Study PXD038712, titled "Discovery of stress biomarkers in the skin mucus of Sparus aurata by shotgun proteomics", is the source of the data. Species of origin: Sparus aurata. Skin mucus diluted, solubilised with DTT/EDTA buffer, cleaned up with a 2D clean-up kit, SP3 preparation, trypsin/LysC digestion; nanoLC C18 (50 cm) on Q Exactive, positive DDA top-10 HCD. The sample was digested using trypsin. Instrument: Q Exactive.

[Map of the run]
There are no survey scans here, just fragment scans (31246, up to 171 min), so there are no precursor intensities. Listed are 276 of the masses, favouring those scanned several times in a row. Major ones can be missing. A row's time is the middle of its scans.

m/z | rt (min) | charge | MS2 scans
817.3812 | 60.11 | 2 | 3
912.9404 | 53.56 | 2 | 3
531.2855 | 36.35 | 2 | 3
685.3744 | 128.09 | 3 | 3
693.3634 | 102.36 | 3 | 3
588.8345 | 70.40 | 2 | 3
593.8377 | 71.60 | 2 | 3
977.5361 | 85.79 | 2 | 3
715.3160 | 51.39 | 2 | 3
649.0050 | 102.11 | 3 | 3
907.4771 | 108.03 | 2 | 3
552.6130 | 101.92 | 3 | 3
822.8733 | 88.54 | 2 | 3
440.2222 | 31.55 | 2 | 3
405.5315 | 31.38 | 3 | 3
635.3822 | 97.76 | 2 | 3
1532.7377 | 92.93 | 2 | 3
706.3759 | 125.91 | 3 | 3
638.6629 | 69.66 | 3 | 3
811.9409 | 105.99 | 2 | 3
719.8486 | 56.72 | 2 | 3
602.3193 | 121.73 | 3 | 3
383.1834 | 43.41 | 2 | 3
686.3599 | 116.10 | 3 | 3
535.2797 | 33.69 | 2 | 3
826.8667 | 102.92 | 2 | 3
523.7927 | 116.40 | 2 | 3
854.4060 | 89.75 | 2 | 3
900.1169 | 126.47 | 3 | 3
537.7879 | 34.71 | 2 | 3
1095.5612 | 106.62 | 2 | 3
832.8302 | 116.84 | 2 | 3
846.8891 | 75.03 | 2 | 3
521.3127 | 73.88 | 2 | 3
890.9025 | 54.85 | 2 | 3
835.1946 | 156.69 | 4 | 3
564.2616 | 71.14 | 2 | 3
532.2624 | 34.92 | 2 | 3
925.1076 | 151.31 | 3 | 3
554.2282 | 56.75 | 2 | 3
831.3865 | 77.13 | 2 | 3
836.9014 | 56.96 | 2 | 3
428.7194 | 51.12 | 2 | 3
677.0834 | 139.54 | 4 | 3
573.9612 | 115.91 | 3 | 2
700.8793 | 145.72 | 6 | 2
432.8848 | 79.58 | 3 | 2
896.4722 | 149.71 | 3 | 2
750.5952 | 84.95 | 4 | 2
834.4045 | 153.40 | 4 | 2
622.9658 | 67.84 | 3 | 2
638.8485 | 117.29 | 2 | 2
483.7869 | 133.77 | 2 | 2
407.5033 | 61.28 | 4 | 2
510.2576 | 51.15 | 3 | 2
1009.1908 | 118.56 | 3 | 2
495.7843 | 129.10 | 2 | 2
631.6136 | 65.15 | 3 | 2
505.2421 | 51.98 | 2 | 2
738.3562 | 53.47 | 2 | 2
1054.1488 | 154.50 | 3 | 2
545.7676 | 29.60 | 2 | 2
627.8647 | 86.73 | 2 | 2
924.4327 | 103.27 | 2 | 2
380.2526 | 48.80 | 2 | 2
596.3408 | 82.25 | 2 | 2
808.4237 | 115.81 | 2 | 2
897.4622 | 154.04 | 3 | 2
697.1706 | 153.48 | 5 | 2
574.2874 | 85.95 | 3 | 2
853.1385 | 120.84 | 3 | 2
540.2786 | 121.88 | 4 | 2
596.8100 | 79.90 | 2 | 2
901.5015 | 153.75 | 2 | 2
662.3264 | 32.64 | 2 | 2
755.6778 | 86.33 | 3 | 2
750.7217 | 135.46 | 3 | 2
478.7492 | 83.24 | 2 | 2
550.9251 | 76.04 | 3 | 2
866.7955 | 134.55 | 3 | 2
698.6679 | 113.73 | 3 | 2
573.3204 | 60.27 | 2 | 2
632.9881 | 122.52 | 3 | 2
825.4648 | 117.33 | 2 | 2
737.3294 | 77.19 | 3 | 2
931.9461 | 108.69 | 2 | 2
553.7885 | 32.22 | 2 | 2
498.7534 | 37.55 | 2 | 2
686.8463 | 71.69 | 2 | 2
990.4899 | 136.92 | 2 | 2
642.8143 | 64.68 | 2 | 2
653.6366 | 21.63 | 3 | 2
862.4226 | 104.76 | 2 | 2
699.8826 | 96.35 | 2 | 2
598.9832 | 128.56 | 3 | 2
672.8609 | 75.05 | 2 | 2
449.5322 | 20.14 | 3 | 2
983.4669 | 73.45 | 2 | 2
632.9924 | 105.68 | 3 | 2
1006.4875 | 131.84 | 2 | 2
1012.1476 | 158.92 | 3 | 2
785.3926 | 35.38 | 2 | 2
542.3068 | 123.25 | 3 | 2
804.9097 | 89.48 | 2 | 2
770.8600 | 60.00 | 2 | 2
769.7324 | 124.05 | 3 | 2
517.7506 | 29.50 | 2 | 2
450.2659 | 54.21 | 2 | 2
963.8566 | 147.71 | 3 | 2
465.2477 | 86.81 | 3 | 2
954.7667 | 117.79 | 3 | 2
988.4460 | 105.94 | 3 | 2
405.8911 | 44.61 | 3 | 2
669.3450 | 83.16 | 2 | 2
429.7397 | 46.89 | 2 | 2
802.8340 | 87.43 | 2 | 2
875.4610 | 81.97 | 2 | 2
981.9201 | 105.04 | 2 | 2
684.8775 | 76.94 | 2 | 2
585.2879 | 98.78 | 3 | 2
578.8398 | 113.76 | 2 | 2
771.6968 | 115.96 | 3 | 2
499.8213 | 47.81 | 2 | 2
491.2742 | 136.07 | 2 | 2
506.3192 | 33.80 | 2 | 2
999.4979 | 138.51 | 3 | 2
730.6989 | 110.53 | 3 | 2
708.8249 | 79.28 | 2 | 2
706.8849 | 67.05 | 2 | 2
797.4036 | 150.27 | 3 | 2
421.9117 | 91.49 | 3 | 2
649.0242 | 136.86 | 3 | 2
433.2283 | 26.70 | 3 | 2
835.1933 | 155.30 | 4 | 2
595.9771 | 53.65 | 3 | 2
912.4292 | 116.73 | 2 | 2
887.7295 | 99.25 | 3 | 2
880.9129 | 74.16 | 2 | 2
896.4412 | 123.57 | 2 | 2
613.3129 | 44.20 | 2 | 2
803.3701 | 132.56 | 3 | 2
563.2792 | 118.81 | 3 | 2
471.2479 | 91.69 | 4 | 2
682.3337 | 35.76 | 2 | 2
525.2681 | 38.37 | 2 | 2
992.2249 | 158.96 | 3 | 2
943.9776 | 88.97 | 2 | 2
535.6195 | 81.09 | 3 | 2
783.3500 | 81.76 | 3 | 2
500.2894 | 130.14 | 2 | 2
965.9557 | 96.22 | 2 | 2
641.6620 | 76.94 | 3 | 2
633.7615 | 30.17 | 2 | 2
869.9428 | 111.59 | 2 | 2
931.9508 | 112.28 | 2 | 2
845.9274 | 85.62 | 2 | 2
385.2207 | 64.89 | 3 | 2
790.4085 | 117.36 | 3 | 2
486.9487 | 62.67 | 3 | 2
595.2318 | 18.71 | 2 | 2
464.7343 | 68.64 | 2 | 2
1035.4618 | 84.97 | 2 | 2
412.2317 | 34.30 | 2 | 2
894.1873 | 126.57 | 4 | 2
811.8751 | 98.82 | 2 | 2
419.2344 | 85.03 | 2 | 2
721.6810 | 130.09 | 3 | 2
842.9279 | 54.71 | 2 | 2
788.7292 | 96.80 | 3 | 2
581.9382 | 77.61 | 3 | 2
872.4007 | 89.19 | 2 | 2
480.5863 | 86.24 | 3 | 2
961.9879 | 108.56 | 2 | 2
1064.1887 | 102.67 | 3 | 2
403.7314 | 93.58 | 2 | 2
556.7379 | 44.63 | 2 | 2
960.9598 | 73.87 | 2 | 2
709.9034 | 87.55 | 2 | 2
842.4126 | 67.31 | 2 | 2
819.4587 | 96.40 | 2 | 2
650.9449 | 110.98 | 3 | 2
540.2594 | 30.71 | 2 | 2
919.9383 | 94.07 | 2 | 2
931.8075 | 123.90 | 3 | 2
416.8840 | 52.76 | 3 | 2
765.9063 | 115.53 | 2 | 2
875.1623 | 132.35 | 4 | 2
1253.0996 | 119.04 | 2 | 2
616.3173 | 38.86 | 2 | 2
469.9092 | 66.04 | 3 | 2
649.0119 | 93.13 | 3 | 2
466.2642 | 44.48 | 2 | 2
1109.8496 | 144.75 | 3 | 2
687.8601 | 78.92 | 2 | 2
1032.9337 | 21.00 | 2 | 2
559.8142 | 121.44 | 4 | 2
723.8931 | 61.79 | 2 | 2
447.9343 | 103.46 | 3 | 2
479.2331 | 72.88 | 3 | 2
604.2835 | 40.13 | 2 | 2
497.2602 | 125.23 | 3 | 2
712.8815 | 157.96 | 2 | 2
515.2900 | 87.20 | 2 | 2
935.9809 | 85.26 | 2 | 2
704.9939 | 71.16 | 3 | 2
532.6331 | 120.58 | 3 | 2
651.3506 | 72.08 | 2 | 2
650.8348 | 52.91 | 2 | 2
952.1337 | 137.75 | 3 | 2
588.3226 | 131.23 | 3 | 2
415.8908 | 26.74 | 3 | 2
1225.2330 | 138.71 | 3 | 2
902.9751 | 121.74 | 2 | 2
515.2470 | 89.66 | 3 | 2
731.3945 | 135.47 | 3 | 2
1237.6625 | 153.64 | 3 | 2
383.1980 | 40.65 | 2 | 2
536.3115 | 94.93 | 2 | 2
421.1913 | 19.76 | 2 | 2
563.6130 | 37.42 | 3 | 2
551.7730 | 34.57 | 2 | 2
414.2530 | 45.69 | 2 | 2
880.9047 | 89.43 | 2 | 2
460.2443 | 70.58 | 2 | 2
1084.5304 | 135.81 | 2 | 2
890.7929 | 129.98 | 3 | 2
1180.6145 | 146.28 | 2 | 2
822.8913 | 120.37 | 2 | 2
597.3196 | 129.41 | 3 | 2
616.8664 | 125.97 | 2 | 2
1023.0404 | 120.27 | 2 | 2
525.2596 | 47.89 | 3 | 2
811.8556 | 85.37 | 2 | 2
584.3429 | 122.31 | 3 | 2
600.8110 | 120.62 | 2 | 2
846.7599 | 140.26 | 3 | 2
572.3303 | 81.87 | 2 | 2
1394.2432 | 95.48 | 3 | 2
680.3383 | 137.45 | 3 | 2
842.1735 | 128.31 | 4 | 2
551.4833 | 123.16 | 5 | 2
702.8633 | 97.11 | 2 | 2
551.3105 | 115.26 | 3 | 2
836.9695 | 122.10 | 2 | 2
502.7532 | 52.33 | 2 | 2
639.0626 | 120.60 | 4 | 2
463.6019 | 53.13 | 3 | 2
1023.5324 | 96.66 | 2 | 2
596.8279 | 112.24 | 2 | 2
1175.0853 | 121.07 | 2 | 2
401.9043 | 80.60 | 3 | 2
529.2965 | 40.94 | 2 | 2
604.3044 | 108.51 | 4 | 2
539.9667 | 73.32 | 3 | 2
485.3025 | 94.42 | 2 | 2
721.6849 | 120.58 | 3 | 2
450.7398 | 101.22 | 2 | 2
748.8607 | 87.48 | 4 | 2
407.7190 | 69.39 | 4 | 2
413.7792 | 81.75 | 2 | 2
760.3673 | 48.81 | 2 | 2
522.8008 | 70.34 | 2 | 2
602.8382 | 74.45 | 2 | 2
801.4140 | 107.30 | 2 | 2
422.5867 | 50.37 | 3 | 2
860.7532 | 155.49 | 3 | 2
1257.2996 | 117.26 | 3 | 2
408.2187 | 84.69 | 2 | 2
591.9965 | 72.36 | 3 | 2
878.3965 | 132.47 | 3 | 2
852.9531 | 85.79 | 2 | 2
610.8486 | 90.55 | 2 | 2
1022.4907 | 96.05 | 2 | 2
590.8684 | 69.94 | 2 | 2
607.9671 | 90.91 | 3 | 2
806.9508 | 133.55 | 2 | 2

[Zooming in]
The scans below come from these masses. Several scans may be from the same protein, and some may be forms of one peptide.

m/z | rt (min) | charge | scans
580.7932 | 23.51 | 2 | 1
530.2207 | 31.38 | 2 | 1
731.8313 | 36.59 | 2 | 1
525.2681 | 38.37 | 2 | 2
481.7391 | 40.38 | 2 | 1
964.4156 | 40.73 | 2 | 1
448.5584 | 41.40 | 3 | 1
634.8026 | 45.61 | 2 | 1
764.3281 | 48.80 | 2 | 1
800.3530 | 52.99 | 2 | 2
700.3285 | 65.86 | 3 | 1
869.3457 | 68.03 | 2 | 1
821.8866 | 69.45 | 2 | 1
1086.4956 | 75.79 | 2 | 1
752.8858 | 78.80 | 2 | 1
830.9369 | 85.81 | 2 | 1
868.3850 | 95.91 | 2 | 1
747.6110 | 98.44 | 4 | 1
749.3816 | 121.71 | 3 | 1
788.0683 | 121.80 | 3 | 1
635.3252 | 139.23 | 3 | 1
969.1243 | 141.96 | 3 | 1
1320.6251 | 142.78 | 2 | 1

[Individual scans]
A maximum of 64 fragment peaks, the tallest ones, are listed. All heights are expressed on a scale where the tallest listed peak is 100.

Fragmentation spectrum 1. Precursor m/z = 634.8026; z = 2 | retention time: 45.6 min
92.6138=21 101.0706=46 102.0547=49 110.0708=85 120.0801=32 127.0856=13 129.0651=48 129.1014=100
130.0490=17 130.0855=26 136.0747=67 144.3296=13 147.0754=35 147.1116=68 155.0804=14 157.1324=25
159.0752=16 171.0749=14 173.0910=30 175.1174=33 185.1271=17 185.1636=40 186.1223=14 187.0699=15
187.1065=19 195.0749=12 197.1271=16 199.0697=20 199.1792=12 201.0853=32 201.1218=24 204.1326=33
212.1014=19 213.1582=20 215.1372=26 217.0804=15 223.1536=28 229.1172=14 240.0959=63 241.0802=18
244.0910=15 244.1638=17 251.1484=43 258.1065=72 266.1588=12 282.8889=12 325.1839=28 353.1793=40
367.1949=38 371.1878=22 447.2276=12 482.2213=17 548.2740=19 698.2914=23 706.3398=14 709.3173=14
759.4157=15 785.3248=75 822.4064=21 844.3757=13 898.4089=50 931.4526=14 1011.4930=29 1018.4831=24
Assignment: EQILSSEDYGK - 0.99
Marked peaks:
101.07: immonium Q
102.05: a1
129.10: y1-H2O
130.09: y1-NH3
136.07: immonium Y
147.11: y1
186.12: y2-H2O
187.11: y2-NH3
204.13: y2
240.10: b2-H2O
241.08: b2-NH3
258.11: b2
353.18: b3-H2O
367.19: y3
371.19: b3
482.22: y4
698.29: y6
785.32: y7
898.41: y8
1011.49: y9

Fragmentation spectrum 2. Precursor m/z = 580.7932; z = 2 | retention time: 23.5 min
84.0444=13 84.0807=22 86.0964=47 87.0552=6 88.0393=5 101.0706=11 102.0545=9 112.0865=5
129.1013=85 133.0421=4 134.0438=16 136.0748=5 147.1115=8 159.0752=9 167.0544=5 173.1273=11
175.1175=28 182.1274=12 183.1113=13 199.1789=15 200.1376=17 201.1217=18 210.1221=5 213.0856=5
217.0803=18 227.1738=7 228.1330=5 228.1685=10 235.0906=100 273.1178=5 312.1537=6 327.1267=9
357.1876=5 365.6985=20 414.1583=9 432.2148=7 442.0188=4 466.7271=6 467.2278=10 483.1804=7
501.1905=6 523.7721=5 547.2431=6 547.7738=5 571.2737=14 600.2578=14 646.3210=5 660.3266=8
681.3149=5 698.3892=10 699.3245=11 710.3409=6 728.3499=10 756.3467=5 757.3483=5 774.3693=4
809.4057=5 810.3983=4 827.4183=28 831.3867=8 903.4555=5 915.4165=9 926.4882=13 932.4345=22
Assignment: QVTGNLDQER with an M+1 precursor - 0.99
Marked peaks:
84.04: immonium E-H2O
86.10: immonium L/I
87.06: immonium N
88.04: immonium D
101.07: a1
102.05: immonium E
112.09: immonium R-NH3
175.12: y1
200.14: a2
210.12: b2-H2O
228.13: b2
273.12: internal TGN
312.15: b3-NH3
432.21: y3
466.73: y8++
467.23: y8++ isotope
547.24: y4
571.27: precursor-H2O++
660.33: y5
710.34: b7-H2O
728.35: b7
757.35: y6-NH3
774.37: y6
831.39: y7
915.42: y8-NH3
932.43: y8

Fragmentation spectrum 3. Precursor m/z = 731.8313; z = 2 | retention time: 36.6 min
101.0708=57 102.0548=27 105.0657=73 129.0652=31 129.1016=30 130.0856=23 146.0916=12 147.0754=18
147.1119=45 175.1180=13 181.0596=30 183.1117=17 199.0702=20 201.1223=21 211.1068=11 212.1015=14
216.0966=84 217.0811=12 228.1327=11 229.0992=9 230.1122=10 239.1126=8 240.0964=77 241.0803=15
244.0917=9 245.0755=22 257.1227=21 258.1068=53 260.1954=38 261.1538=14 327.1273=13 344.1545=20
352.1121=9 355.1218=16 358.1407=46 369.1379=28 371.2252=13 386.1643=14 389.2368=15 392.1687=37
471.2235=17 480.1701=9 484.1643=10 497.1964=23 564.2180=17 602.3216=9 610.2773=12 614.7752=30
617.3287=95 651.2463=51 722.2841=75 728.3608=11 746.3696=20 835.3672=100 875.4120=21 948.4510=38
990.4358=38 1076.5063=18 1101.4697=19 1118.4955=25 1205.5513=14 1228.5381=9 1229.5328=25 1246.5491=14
Assignment: EQEQILASGDC(cam)GR - 0.99
Marked peaks:
101.07: immonium Q
102.05: a1
175.12: y1
230.11: a2
240.10: b2-H2O
241.08: b2-NH3
258.11: b2
369.14: b3-H2O
386.16: internal QEQ
392.17: y3
497.20: b4-H2O
564.22: y5
610.28: b5-H2O
651.25: y6
722.28: y7
835.37: y8
948.45: y9
1076.51: y10
1205.55: y11
Probably mixed in: SQQQDEEPMEIK, charge 2, m/z 731.33; its peaks: y1 147.11, b2 216.10, y2 260.20, b3 344.15, y3 389.24, y5 617.33, y6 746.37, y7 875.41, y8 990.44, y9 1118.50, y10 1246.55

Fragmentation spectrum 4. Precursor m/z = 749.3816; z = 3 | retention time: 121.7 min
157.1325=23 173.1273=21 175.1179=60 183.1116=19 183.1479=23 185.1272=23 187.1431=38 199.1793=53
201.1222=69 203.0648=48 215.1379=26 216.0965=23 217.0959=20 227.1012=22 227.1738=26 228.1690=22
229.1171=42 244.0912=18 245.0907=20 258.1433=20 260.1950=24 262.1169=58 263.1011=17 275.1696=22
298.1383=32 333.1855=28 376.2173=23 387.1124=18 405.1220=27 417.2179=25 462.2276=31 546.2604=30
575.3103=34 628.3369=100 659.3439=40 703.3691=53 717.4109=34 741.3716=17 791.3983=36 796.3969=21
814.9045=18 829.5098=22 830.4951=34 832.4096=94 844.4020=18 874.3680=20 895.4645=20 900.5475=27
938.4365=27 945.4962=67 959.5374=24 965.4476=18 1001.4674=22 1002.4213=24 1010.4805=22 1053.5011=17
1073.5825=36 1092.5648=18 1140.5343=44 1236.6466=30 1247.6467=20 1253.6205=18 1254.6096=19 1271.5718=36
Assignment: VKQDFFDLLSEQHIEGGQR - 0.99
Marked peaks:
175.12: y1
228.17: b2
417.22: y4
546.26: y5
659.34: y6
741.37: y13++
796.40: y7
814.90: y14++
1001.47: y17-NH3++
1053.50: y9
1140.53: y10
1253.62: y11

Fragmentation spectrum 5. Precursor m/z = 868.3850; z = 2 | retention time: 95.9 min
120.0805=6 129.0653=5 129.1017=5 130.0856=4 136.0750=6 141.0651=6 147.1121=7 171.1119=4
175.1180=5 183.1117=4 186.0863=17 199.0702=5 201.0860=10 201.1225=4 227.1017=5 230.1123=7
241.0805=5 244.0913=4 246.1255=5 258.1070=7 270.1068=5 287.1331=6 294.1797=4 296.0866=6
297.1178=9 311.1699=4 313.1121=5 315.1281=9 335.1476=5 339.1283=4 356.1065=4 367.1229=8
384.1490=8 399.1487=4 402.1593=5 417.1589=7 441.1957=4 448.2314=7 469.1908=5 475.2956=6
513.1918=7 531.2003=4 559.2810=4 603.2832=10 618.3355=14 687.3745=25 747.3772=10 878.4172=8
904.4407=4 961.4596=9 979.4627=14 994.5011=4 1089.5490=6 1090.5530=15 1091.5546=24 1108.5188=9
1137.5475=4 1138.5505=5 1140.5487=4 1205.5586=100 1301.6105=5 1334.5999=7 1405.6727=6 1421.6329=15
Assignment: GGAESEPETMEGLLC(cam)R - 0.99
Marked peaks:
129.07: internal GA
171.11: internal GL
175.12: y1
186.09: b3
201.09: internal AE
227.10: internal EP
258.11: internal GAE
287.13: a4
297.12: b4-H2O
315.13: b4
335.15: y2
384.15: b5-H2O
402.16: b5
417.16: internal AESE
448.23: y3
513.19: b6-H2O
531.20: b6
603.28: y10++
618.34: y5
747.38: y6
878.42: y7
961.46: y8-H2O
979.46: y8
1205.56: y10
1334.60: y11
1421.63: y12

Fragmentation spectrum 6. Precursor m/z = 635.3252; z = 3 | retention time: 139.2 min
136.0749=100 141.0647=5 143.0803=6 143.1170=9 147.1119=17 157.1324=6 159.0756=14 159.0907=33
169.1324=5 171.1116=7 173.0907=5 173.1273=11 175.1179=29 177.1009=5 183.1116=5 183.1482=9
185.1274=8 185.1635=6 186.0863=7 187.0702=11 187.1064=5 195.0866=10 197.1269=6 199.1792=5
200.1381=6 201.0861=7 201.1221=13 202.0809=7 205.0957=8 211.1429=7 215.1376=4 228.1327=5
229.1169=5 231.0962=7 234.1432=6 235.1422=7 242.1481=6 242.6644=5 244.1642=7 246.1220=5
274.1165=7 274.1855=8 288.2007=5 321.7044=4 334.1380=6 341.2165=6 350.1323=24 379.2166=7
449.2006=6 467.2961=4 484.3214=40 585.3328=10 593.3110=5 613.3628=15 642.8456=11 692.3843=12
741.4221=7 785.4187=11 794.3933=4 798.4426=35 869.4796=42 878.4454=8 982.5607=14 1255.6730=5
Assignment: DAYVAESWLAGQEPLVR - 0.99
Marked peaks:
136.07: immonium Y
143.12: internal VA-CO
157.13: internal LA-CO
159.08: a2
159.09: immonium W
171.11: internal VA
173.09: internal AE-CO
175.12: y1
183.15: internal PL-CO
185.13: internal LA
186.09: internal GQ
187.07: b2
201.09: internal AE
211.14: internal PL
242.15: internal LAG
242.66: y4++
246.12: internal SW-CO
274.12: internal SW
274.19: y2
350.13: b3
449.20: b4
467.30: y4-NH3
484.32: y4
613.36: y5
741.42: y6
798.44: y7
869.48: y8
982.56: y9
1255.67: y11

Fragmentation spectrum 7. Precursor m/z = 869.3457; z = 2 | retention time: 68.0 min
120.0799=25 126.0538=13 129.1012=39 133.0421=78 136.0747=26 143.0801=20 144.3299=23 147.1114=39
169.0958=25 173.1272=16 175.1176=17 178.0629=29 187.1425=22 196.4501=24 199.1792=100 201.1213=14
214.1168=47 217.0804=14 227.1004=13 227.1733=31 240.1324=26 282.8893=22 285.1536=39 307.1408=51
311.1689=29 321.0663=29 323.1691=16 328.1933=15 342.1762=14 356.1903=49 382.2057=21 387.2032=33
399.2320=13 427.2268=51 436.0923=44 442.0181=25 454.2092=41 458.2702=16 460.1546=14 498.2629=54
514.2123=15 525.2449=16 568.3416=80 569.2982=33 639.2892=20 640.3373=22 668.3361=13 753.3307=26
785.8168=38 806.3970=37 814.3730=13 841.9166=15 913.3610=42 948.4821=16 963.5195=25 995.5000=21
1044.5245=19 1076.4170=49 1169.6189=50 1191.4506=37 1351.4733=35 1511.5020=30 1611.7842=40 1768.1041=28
Assignment: LIC(cam)C(cam)DYC(cam)NNAFC(cam)K - 0.99
Marked peaks:
120.08: immonium F
129.10: y1-H2O
133.04: immonium C(cam)
136.07: immonium Y
147.11: y1
199.18: a2
227.17: b2
307.14: y2
387.20: b3
436.09: internal C(cam)C(cam)D
454.21: y3
460.15: internal C(cam)NNA
525.24: y4
639.29: y5
753.33: y6
913.36: y7
1076.42: y8
1191.45: y9
1351.47: y10
1511.50: y11
Probably mixed in: AAAAAAAAAAAAAAPSEEPEVNGSKPVSR, charge 3, m/z 869.45; its peaks: b2 143.08, y1 175.12, b3 214.12, b4 285.15, b5 356.19, b6 427.23, y4 458.27, b7 498.26, b8 569.30, b9 640.34, y11 1169.62, y15 1611.78

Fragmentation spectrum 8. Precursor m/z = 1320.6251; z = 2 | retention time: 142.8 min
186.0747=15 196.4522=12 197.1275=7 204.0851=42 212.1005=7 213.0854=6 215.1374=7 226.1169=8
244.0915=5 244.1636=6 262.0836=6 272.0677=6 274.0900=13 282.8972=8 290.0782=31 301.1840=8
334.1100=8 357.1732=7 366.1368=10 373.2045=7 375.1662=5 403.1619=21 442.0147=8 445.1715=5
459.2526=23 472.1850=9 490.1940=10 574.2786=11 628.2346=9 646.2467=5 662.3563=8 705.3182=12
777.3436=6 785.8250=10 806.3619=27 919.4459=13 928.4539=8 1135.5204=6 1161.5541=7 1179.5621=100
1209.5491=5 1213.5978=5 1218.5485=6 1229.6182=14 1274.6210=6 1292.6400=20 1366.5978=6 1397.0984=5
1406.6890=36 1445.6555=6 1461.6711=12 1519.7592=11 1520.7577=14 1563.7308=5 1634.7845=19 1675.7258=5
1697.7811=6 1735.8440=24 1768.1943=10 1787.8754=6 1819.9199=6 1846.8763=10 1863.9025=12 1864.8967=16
Assignment: C(cam)ELSSSLQTDINLPYLTMDASGPK - 0.99
Marked peaks:
197.13: internal LT-H2O
215.14: internal LT
244.16: y2
262.08: a2
272.07: b2-H2O
290.08: b2
301.18: y3
375.17: a3
403.16: b3
459.25: y5
472.19: b4-H2O
490.19: b4
574.28: y6
646.25: b6-H2O
705.32: y7
777.34: b7
806.36: y8
919.45: y9
1161.55: y11-H2O
1179.56: y11
1292.64: y12
1406.69: y13
1461.67: b13
1519.76: y14
1520.76: y14 isotope
1634.78: y15
1735.84: y16
1846.88: y17-NH3
1863.90: y17
1864.90: y17 isotope

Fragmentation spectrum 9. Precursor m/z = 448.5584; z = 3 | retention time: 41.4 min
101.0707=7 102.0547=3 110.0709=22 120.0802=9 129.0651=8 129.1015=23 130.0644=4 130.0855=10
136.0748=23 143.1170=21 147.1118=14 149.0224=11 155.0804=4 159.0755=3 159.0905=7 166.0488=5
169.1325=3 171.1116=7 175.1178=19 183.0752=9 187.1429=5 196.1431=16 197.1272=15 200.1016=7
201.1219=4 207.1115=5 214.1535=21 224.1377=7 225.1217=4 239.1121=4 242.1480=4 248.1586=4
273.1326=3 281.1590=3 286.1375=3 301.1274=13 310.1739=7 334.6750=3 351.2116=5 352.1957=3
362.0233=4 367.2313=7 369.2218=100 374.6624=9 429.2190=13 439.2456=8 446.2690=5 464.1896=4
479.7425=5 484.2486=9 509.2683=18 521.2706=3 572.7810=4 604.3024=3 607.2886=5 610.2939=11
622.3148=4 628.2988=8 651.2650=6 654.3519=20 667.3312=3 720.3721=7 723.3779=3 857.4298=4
Assignment: AQWTHLEETTK - 0.99
Marked peaks:
101.07: immonium Q
102.05: immonium E
110.07: immonium H
129.10: y1-H2O
130.09: y1-NH3
147.11: y1
159.09: immonium W
183.08: b2-NH3
200.10: b2
248.16: y2
429.22: y7++
479.74: y8++
572.78: y9++
607.29: y5
628.30: y10-NH3++
720.37: y6
857.43: y7
Probably mixed in: KYTGATIYHYK, charge 3, m/z 448.90; its peaks: y2 310.17, b5 521.27, y4 610.29, b6 622.31, y5 723.38

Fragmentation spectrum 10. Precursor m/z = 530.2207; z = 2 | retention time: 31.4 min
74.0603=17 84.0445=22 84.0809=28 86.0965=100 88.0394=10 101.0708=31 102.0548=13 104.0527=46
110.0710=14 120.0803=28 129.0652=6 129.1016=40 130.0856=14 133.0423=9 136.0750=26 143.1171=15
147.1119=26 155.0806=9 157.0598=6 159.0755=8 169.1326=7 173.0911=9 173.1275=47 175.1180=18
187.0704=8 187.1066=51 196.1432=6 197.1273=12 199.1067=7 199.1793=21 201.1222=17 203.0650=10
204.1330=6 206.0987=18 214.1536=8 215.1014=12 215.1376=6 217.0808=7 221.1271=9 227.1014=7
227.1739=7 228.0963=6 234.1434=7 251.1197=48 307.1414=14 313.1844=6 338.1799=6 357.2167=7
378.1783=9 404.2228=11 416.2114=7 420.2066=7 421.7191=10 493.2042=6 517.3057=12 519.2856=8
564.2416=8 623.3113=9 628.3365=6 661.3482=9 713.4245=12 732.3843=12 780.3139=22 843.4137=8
Assignment: MFSEADAC(cam)K with an M+1 precursor - 0.95
Marked peaks:
84.04: immonium E-H2O
84.08: immonium K-NH3
88.04: immonium D
102.05: immonium E
104.05: immonium M
120.08: immonium F
129.10: y1-H2O
130.09: y1-NH3
133.04: immonium C(cam)
147.11: y1
251.12: a2
307.14: y2
378.18: y3
493.20: y4
564.24: y5
780.31: y7

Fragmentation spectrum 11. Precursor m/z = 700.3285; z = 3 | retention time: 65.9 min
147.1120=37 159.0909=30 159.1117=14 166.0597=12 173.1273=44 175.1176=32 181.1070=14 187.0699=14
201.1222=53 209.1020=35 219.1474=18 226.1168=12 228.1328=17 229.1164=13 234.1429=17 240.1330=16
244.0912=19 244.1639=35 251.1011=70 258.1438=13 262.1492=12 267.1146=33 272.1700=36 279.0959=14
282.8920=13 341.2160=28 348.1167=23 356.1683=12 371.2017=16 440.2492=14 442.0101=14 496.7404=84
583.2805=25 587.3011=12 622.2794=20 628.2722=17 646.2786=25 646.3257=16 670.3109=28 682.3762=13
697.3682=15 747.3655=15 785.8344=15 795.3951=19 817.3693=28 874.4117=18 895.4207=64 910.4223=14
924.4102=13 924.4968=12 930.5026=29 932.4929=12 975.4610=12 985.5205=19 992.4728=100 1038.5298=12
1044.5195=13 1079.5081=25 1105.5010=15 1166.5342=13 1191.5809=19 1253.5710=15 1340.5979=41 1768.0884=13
Assignment: LSGSDWLSSSSPPQSPDHSK - 0.99
Marked peaks:
147.11: y1
159.09: immonium W
173.13: a2
201.12: b2
226.12: internal PQ
234.14: y2
240.13: b3-H2O
258.14: b3
371.20: y3
496.74: y9++
583.28: y5
622.28: internal PPQSPD
628.27: b6-H2O
646.28: b6
670.31: y6
895.42: y8
924.41: b18-H2O++
992.47: y9
1079.51: y10
1166.53: y11
1253.57: y12
1340.60: y13

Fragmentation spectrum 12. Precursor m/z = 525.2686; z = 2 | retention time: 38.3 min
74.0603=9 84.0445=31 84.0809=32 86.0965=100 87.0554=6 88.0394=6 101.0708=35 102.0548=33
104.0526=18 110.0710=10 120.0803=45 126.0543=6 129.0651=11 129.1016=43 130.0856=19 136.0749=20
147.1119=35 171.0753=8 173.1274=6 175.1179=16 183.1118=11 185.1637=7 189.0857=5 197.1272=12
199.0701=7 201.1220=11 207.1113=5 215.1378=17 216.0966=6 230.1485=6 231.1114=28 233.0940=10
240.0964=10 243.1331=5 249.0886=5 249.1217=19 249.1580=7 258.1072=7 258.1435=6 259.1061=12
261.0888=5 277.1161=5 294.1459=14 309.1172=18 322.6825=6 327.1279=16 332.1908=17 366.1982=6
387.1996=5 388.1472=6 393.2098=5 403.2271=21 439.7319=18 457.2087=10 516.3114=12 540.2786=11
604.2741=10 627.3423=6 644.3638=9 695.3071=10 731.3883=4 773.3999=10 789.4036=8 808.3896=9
Assignment: EFEQLAGQK - 0.99
Marked peaks:
84.04: immonium E-H2O
84.08: immonium K-NH3
86.10: immonium L/I
101.07: immonium Q
102.05: a1
120.08: immonium F
129.10: y1-H2O
130.09: y1-NH3
147.11: y1
249.12: a2
258.14: y2-NH3
259.11: b2-H2O
277.12: b2
332.19: y3
388.15: b3-H2O
403.23: y4
516.31: y5
627.34: y6-NH3
644.36: y6

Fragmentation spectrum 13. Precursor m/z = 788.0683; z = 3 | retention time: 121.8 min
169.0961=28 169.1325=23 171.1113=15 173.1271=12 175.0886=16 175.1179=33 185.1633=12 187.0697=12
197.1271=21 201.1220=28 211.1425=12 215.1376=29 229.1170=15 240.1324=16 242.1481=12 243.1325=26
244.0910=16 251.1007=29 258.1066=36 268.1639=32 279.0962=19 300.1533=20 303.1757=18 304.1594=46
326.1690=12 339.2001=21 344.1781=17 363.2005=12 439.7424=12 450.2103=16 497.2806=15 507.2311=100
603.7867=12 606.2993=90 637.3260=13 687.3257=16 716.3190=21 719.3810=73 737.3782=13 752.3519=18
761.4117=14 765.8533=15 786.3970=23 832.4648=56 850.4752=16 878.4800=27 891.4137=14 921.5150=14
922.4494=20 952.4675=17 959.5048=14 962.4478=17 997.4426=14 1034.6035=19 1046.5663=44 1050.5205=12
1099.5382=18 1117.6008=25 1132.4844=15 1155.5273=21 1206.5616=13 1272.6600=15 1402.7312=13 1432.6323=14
Assignment: AMQDAEVSKGDIGEVLLVGGMSR - 0.90
Marked peaks:
175.09: a2
175.12: y1
300.15: internal AEV
450.21: y4
507.23: y5
606.30: y6
716.32: b14++
719.38: y7
765.85: b15++
832.46: y8
1117.60: y11
1132.48: b11
1402.73: y14

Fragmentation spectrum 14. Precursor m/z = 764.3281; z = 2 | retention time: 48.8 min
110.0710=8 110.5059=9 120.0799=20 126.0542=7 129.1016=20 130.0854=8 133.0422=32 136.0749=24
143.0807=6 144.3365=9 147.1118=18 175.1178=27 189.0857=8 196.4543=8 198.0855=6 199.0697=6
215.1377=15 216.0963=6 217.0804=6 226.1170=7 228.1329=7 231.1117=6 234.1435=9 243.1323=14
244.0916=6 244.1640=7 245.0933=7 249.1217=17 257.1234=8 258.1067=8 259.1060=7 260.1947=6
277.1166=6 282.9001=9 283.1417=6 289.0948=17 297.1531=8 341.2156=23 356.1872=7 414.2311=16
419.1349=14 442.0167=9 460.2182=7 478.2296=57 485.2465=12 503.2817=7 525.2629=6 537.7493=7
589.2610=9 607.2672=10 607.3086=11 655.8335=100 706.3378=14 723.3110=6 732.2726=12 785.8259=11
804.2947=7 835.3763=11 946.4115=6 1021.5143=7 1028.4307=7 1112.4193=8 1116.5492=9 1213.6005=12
Assignment: EFC(cam)QQEVEPM(ox)SK - 0.99
Marked peaks:
120.08: immonium F
129.10: y1-H2O
130.09: y1-NH3
133.04: immonium C(cam)
147.11: y1
234.14: y2
249.12: a2
259.11: b2-H2O
277.12: b2
414.23: y4-CH4SO
419.13: b3-H2O
460.22: y4-H2O
478.23: y4
589.26: y5-H2O
607.27: y5
706.34: y6
804.29: b6-H2O
835.38: y7
946.41: y8-NH3

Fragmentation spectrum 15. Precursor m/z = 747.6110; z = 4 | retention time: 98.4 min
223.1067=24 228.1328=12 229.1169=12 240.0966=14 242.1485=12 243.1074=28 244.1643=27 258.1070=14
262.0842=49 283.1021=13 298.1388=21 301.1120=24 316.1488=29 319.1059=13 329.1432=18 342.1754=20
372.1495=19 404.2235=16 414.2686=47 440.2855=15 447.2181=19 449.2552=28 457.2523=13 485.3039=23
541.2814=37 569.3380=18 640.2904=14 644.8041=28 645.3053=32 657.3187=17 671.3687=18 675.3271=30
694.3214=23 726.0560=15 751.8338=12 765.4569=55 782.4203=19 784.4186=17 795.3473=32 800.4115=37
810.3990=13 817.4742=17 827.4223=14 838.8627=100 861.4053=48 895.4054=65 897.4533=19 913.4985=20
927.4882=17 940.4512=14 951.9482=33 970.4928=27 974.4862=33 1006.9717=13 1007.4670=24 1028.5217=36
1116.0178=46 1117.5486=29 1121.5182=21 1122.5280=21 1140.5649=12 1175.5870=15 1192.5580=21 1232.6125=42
Assignment: VTDVNQVAEQLLSSDSC(cam)DKDQIHQTR with an M+1 precursor - 0.99
Marked peaks:
298.14: b3-H2O
316.15: b3
329.14: internal DVN
342.18: internal VNQ
404.22: y3
541.28: y4
640.29: b6-NH3
657.32: b6
694.32: y11++
751.83: y12++
782.42: y6
795.35: y13++
810.40: b8-NH3
827.42: b8
838.86: y14++
895.41: y15++
897.45: y7
951.95: y16++
1006.97: y17-H2O++
1007.47: y17-NH3++
1116.02: y19++
1140.56: y9

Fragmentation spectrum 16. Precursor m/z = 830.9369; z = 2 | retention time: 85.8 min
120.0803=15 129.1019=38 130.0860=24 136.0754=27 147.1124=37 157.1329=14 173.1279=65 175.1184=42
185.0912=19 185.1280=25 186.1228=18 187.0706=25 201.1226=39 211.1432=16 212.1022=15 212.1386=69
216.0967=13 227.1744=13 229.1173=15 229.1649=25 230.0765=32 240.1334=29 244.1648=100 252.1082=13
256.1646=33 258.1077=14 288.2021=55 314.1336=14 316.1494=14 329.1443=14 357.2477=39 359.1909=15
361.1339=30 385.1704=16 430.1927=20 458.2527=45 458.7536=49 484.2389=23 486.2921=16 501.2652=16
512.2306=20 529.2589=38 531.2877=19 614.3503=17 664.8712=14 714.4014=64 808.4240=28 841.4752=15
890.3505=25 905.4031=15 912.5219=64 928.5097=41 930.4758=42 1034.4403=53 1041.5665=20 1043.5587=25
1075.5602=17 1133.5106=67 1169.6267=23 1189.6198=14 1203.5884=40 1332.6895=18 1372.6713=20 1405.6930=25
Assignment: RVTDNFSNLQEPLK - 0.90
Marked peaks:
120.08: immonium F
129.10: y1-H2O
130.09: y1-NH3
147.11: y1
357.25: y3
486.29: y4
614.35: y5
841.48: y7
928.51: y8
1189.62: y10
1405.69: y12
Probably mixed in: SLDNVVEDNMSVDPK, charge 2, m/z 831.39; its peaks: b2 201.12, y2 244.16, b3 316.15, y3 359.19, b4 430.19, b5 529.26, y8 905.40, y9 1034.44, y10 1133.51

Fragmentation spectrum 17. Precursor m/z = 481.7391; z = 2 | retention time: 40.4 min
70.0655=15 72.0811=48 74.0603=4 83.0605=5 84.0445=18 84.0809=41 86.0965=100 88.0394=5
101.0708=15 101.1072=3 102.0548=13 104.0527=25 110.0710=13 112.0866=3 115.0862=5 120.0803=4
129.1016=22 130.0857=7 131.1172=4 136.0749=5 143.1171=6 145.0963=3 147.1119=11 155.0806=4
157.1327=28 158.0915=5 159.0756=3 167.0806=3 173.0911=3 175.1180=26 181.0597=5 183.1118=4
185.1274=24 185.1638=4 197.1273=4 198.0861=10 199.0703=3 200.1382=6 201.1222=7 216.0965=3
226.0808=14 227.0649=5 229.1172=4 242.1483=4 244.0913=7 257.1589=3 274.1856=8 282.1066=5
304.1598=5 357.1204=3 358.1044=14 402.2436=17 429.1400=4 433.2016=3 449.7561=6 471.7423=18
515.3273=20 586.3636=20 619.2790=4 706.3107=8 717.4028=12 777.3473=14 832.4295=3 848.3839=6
Assignment: LAASWEER with an M+1 precursor - 0.99
Marked peaks:
84.04: immonium E-H2O
86.10: immonium L/I
102.05: immonium E
112.09: immonium R-NH3
157.13: a2
158.09: y1-NH3
175.12: y1
185.13: b2
304.16: y2
433.20: y3
619.28: y4
706.31: y5
777.35: y6
848.38: y7

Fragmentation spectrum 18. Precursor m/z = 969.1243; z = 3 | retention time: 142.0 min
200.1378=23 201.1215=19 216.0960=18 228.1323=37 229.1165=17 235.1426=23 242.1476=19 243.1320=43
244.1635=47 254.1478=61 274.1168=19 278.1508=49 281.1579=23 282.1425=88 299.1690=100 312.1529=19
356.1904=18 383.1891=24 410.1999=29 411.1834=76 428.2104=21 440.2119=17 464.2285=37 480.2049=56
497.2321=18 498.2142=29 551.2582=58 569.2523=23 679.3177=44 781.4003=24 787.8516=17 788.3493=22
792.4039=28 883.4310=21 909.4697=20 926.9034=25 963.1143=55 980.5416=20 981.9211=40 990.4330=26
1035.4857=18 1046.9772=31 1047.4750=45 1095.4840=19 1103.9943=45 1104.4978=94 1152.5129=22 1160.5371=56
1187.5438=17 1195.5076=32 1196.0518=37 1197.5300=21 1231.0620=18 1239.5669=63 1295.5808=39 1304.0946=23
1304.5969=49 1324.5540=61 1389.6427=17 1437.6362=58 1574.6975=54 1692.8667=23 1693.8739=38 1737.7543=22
Assignment: QGLESALNIQNYHLEC(cam)NEIQSWMK - 0.99
Marked peaks:
200.14: internal LN-CO
216.10: internal QS
228.13: internal LN
242.15: internal IQ
243.13: internal LE
274.12: internal SW
278.15: y2
281.16: b3-H2O
282.14: b3-NH3
299.17: b3
356.19: internal NIQ
410.20: b4-H2O
411.18: b4-NH3
428.21: b4
464.23: y3
497.23: b5-H2O
498.21: b5-NH3
551.26: y4
569.25: b6-NH3
679.32: y5
787.85: y12++
788.35: y12++ isotope
792.40: y6
963.11: precursor-H2O+++
981.92: y15-NH3++
990.43: y15++
1035.49: y8
1046.98: y16++
1047.48: y16++ isotope
1095.48: y17-NH3++
1103.99: y17++
1104.50: y17++ isotope
1160.54: y18++
1187.54: y19-NH3++
1195.51: y9
1196.05: y19++
1231.06: y20-NH3++
1239.57: y20++
1295.58: y21-NH3++
1304.09: y21++
1304.60: y21++ isotope
1324.55: y10
1437.64: y11
1574.70: y12
1737.75: y13

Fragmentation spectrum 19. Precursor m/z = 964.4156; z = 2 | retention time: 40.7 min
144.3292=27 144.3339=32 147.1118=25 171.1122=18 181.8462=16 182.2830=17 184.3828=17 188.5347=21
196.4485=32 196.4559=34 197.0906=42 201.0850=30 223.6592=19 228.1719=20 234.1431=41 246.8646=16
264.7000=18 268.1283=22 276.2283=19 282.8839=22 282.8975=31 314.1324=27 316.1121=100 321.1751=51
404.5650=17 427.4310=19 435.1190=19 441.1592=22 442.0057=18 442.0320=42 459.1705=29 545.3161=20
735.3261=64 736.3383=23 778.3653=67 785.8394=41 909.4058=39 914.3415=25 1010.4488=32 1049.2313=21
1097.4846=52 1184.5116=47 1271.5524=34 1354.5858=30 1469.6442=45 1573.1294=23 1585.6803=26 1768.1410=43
Assignment: (ac)-TAEDPTSSSTMSNNAASSK - 0.99
Marked peaks:
147.11: y1
197.09: b2-H2O
201.09: internal AE
234.14: y2
314.13: internal DPT
316.11: internal AED
321.18: y3
441.16: b4-H2O
459.17: b4
735.33: y15++
778.37: y8
909.41: y9
1010.45: y10
1097.48: y11
1184.51: y12
1271.55: y13
1354.59: y14-H2O
1469.64: y15

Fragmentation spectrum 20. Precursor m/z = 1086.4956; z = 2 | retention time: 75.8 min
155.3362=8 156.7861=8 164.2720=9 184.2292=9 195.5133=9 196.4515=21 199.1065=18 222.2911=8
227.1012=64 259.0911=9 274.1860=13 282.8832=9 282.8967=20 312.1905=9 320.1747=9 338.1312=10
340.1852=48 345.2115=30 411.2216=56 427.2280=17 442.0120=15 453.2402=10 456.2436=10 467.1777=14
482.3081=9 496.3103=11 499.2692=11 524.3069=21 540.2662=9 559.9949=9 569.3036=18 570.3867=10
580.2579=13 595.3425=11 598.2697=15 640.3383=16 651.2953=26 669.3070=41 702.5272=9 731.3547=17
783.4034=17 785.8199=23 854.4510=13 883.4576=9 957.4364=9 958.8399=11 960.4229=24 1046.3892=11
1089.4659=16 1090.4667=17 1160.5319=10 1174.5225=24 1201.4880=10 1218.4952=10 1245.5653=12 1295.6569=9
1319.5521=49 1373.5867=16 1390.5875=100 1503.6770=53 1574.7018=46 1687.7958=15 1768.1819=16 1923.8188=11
Assignment: EEPELAIATEENQDEEPTK - 0.98
Marked peaks:
199.11: internal PT
227.10: internal EP
259.09: b2
338.13: b3-H2O
340.19: internal PEL
345.21: y3
411.22: internal PELA
456.24: y4-H2O
467.18: b4-H2O
524.31: internal PELAI
580.26: b5-H2O
595.34: internal PELAIA
598.27: b5
651.30: b6-H2O
669.31: b6
957.44: y17++
960.42: y8
1089.47: y9
1090.47: y9 isotope
1201.49: y10-NH3
1218.50: y10
1319.55: y11
1390.59: y12
1503.68: y13
1574.70: y14
1687.80: y15

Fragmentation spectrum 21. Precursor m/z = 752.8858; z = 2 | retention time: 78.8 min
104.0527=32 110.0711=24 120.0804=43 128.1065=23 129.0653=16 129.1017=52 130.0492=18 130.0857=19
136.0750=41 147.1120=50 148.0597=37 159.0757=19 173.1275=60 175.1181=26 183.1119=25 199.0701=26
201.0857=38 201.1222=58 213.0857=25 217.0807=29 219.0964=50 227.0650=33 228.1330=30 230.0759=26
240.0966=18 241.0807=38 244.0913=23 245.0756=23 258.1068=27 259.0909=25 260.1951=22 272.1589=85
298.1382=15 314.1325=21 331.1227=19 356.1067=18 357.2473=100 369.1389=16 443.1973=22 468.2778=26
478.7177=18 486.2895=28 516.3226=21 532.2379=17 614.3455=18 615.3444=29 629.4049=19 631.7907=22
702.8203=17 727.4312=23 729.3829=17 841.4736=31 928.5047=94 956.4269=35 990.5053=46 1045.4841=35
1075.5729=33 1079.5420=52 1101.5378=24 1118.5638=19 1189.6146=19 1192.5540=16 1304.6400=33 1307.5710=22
Compared with scan 16, this peptide measures about 156.10 Da lighter. Recurring here: scan 16's y1, y3, y4, y5, y7, y8 and y10.
Assignment: VTDNFSNLQEPLK - 0.99
Marked peaks:
120.08: immonium F
129.10: y1-H2O
130.09: y1-NH3
147.11: y1
173.13: a2
183.11: b2-H2O
201.12: b2
260.20: y2
298.14: b3-H2O
331.12: internal TDN
357.25: y3
468.28: y4-H2O
486.29: y4
614.35: y5
727.43: y6
841.47: y7
928.50: y8
1075.57: y9
1189.61: y10
1304.64: y11

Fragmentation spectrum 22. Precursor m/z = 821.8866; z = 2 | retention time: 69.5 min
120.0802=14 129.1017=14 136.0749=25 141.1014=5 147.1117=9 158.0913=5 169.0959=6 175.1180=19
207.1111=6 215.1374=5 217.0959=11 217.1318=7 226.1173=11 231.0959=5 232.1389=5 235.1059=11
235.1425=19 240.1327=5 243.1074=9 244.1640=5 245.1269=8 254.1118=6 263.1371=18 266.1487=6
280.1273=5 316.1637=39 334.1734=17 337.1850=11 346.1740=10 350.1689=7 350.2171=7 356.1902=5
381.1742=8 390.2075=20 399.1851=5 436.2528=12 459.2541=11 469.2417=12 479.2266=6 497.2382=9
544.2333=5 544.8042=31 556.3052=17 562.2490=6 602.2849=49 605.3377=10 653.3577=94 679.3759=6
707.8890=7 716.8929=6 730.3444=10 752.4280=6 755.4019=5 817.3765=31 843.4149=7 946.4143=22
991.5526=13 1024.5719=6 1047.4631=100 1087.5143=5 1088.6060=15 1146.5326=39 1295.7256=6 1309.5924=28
Assignment: FSVYVTESQPDSAGR - 0.99
Marked peaks:
120.08: immonium F
136.07: immonium Y
158.09: y1-NH3
175.12: y1
207.11: a2
217.10: b2-H2O
226.12: internal QP
231.10: internal TE
232.14: y2
235.11: b2
235.14: internal VY-CO
263.14: internal VY
316.16: b3-H2O
334.17: b3
350.17: internal SVY
390.21: y4
469.24: a4
479.23: b4-H2O
497.24: b4
602.28: y6
730.34: y7
817.38: y8
946.41: y9
1047.46: y10
1146.53: y11
1309.59: y12

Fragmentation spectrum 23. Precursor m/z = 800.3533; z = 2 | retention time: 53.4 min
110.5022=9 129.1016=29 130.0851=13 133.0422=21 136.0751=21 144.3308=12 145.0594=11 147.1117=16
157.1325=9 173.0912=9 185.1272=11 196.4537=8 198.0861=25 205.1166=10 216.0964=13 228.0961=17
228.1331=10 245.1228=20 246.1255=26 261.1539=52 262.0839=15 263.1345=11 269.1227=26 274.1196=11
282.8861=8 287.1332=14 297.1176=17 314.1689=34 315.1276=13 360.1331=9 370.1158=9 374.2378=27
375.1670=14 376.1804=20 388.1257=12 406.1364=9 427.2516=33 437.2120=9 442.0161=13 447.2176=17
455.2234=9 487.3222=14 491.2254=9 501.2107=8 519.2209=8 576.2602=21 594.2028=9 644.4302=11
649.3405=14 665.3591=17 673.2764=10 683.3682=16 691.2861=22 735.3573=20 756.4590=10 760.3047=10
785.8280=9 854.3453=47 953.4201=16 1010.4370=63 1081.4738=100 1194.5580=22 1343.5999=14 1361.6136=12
Assignment: no reliable match

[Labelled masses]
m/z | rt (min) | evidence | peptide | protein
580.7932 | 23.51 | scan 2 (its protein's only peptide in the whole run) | QVTGNLDQER with an M+1 precursor | GIGYF1 (rests on one peptide)
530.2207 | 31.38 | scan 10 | MFSEADAC(cam)K with an M+1 precursor | SPTBN2
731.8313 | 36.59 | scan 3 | EQEQILASGDC(cam)GR | SPTBN2
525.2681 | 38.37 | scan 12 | EFEQLAGQK | SPTBN2
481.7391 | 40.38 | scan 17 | LAASWEER with an M+1 precursor | SPTBN2
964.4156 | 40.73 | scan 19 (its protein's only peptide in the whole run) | (ac)-TAEDPTSSSTMSNNAASSK | RBM47 (rests on one peptide)
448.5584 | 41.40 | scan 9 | AQWTHLEETTK | SPTBN2
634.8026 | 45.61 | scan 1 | EQILSSEDYGK | a variant or close relative of SPTBN2
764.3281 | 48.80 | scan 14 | EFC(cam)QQEVEPM(ox)SK | OTUB1
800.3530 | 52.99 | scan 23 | not assigned | -
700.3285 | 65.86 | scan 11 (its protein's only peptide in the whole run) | LSGSDWLSSSSPPQSPDHSK | FHIP2A (rests on one peptide)
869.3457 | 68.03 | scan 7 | LIC(cam)C(cam)DYC(cam)NNAFC(cam)K | ATRX
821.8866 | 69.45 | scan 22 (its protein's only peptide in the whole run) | FSVYVTESQPDSAGR | EIF2B1 (rests on one peptide)
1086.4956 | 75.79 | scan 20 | EEPELAIATEENQDEEPTK | TCERG1
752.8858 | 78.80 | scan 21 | VTDNFSNLQEPLK | SPTBN2
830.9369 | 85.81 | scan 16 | RVTDNFSNLQEPLK | SPTBN2
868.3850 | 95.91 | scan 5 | GGAESEPETMEGLLC(cam)R | SPTBN2
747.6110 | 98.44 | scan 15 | VTDVNQVAEQLLSSDSC(cam)DKDQIHQTR with an M+1 precursor | SPTBN2
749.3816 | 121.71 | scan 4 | VKQDFFDLLSEQHIEGGQR | TCERG1
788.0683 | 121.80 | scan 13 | AMQDAEVSKGDIGEVLLVGGMSR | HSPA9
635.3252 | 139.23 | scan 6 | DAYVAESWLAGQEPLVR | SPTBN2
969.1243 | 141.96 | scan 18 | QGLESALNIQNYHLEC(cam)NEIQSWMK | SPTBN2
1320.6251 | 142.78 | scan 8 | C(cam)ELSSSLQTDINLPYLTMDASGPK | HSPA9

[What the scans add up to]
- Scans 1, 3, 5, 6, 9, 10, 12, 15, 16, 17, 18 and 21: 12 peptides of Spectrin beta chain (SPTBN2, A0A671YL93) or of its close relatives.
- Scans 4 and 20: 2 peptides of Transcription elongation regulator 1 (TCERG1, A0A671VM59). These scans cover residues 452-470 and 641-659 of its 944 residues.
- Scans 8 and 13: 2 peptides of Stress-70 protein, mitochondrial (HSPA9, A0A671VRA1). These scans cover residues 314-337 and 366-388 of its 681 residues.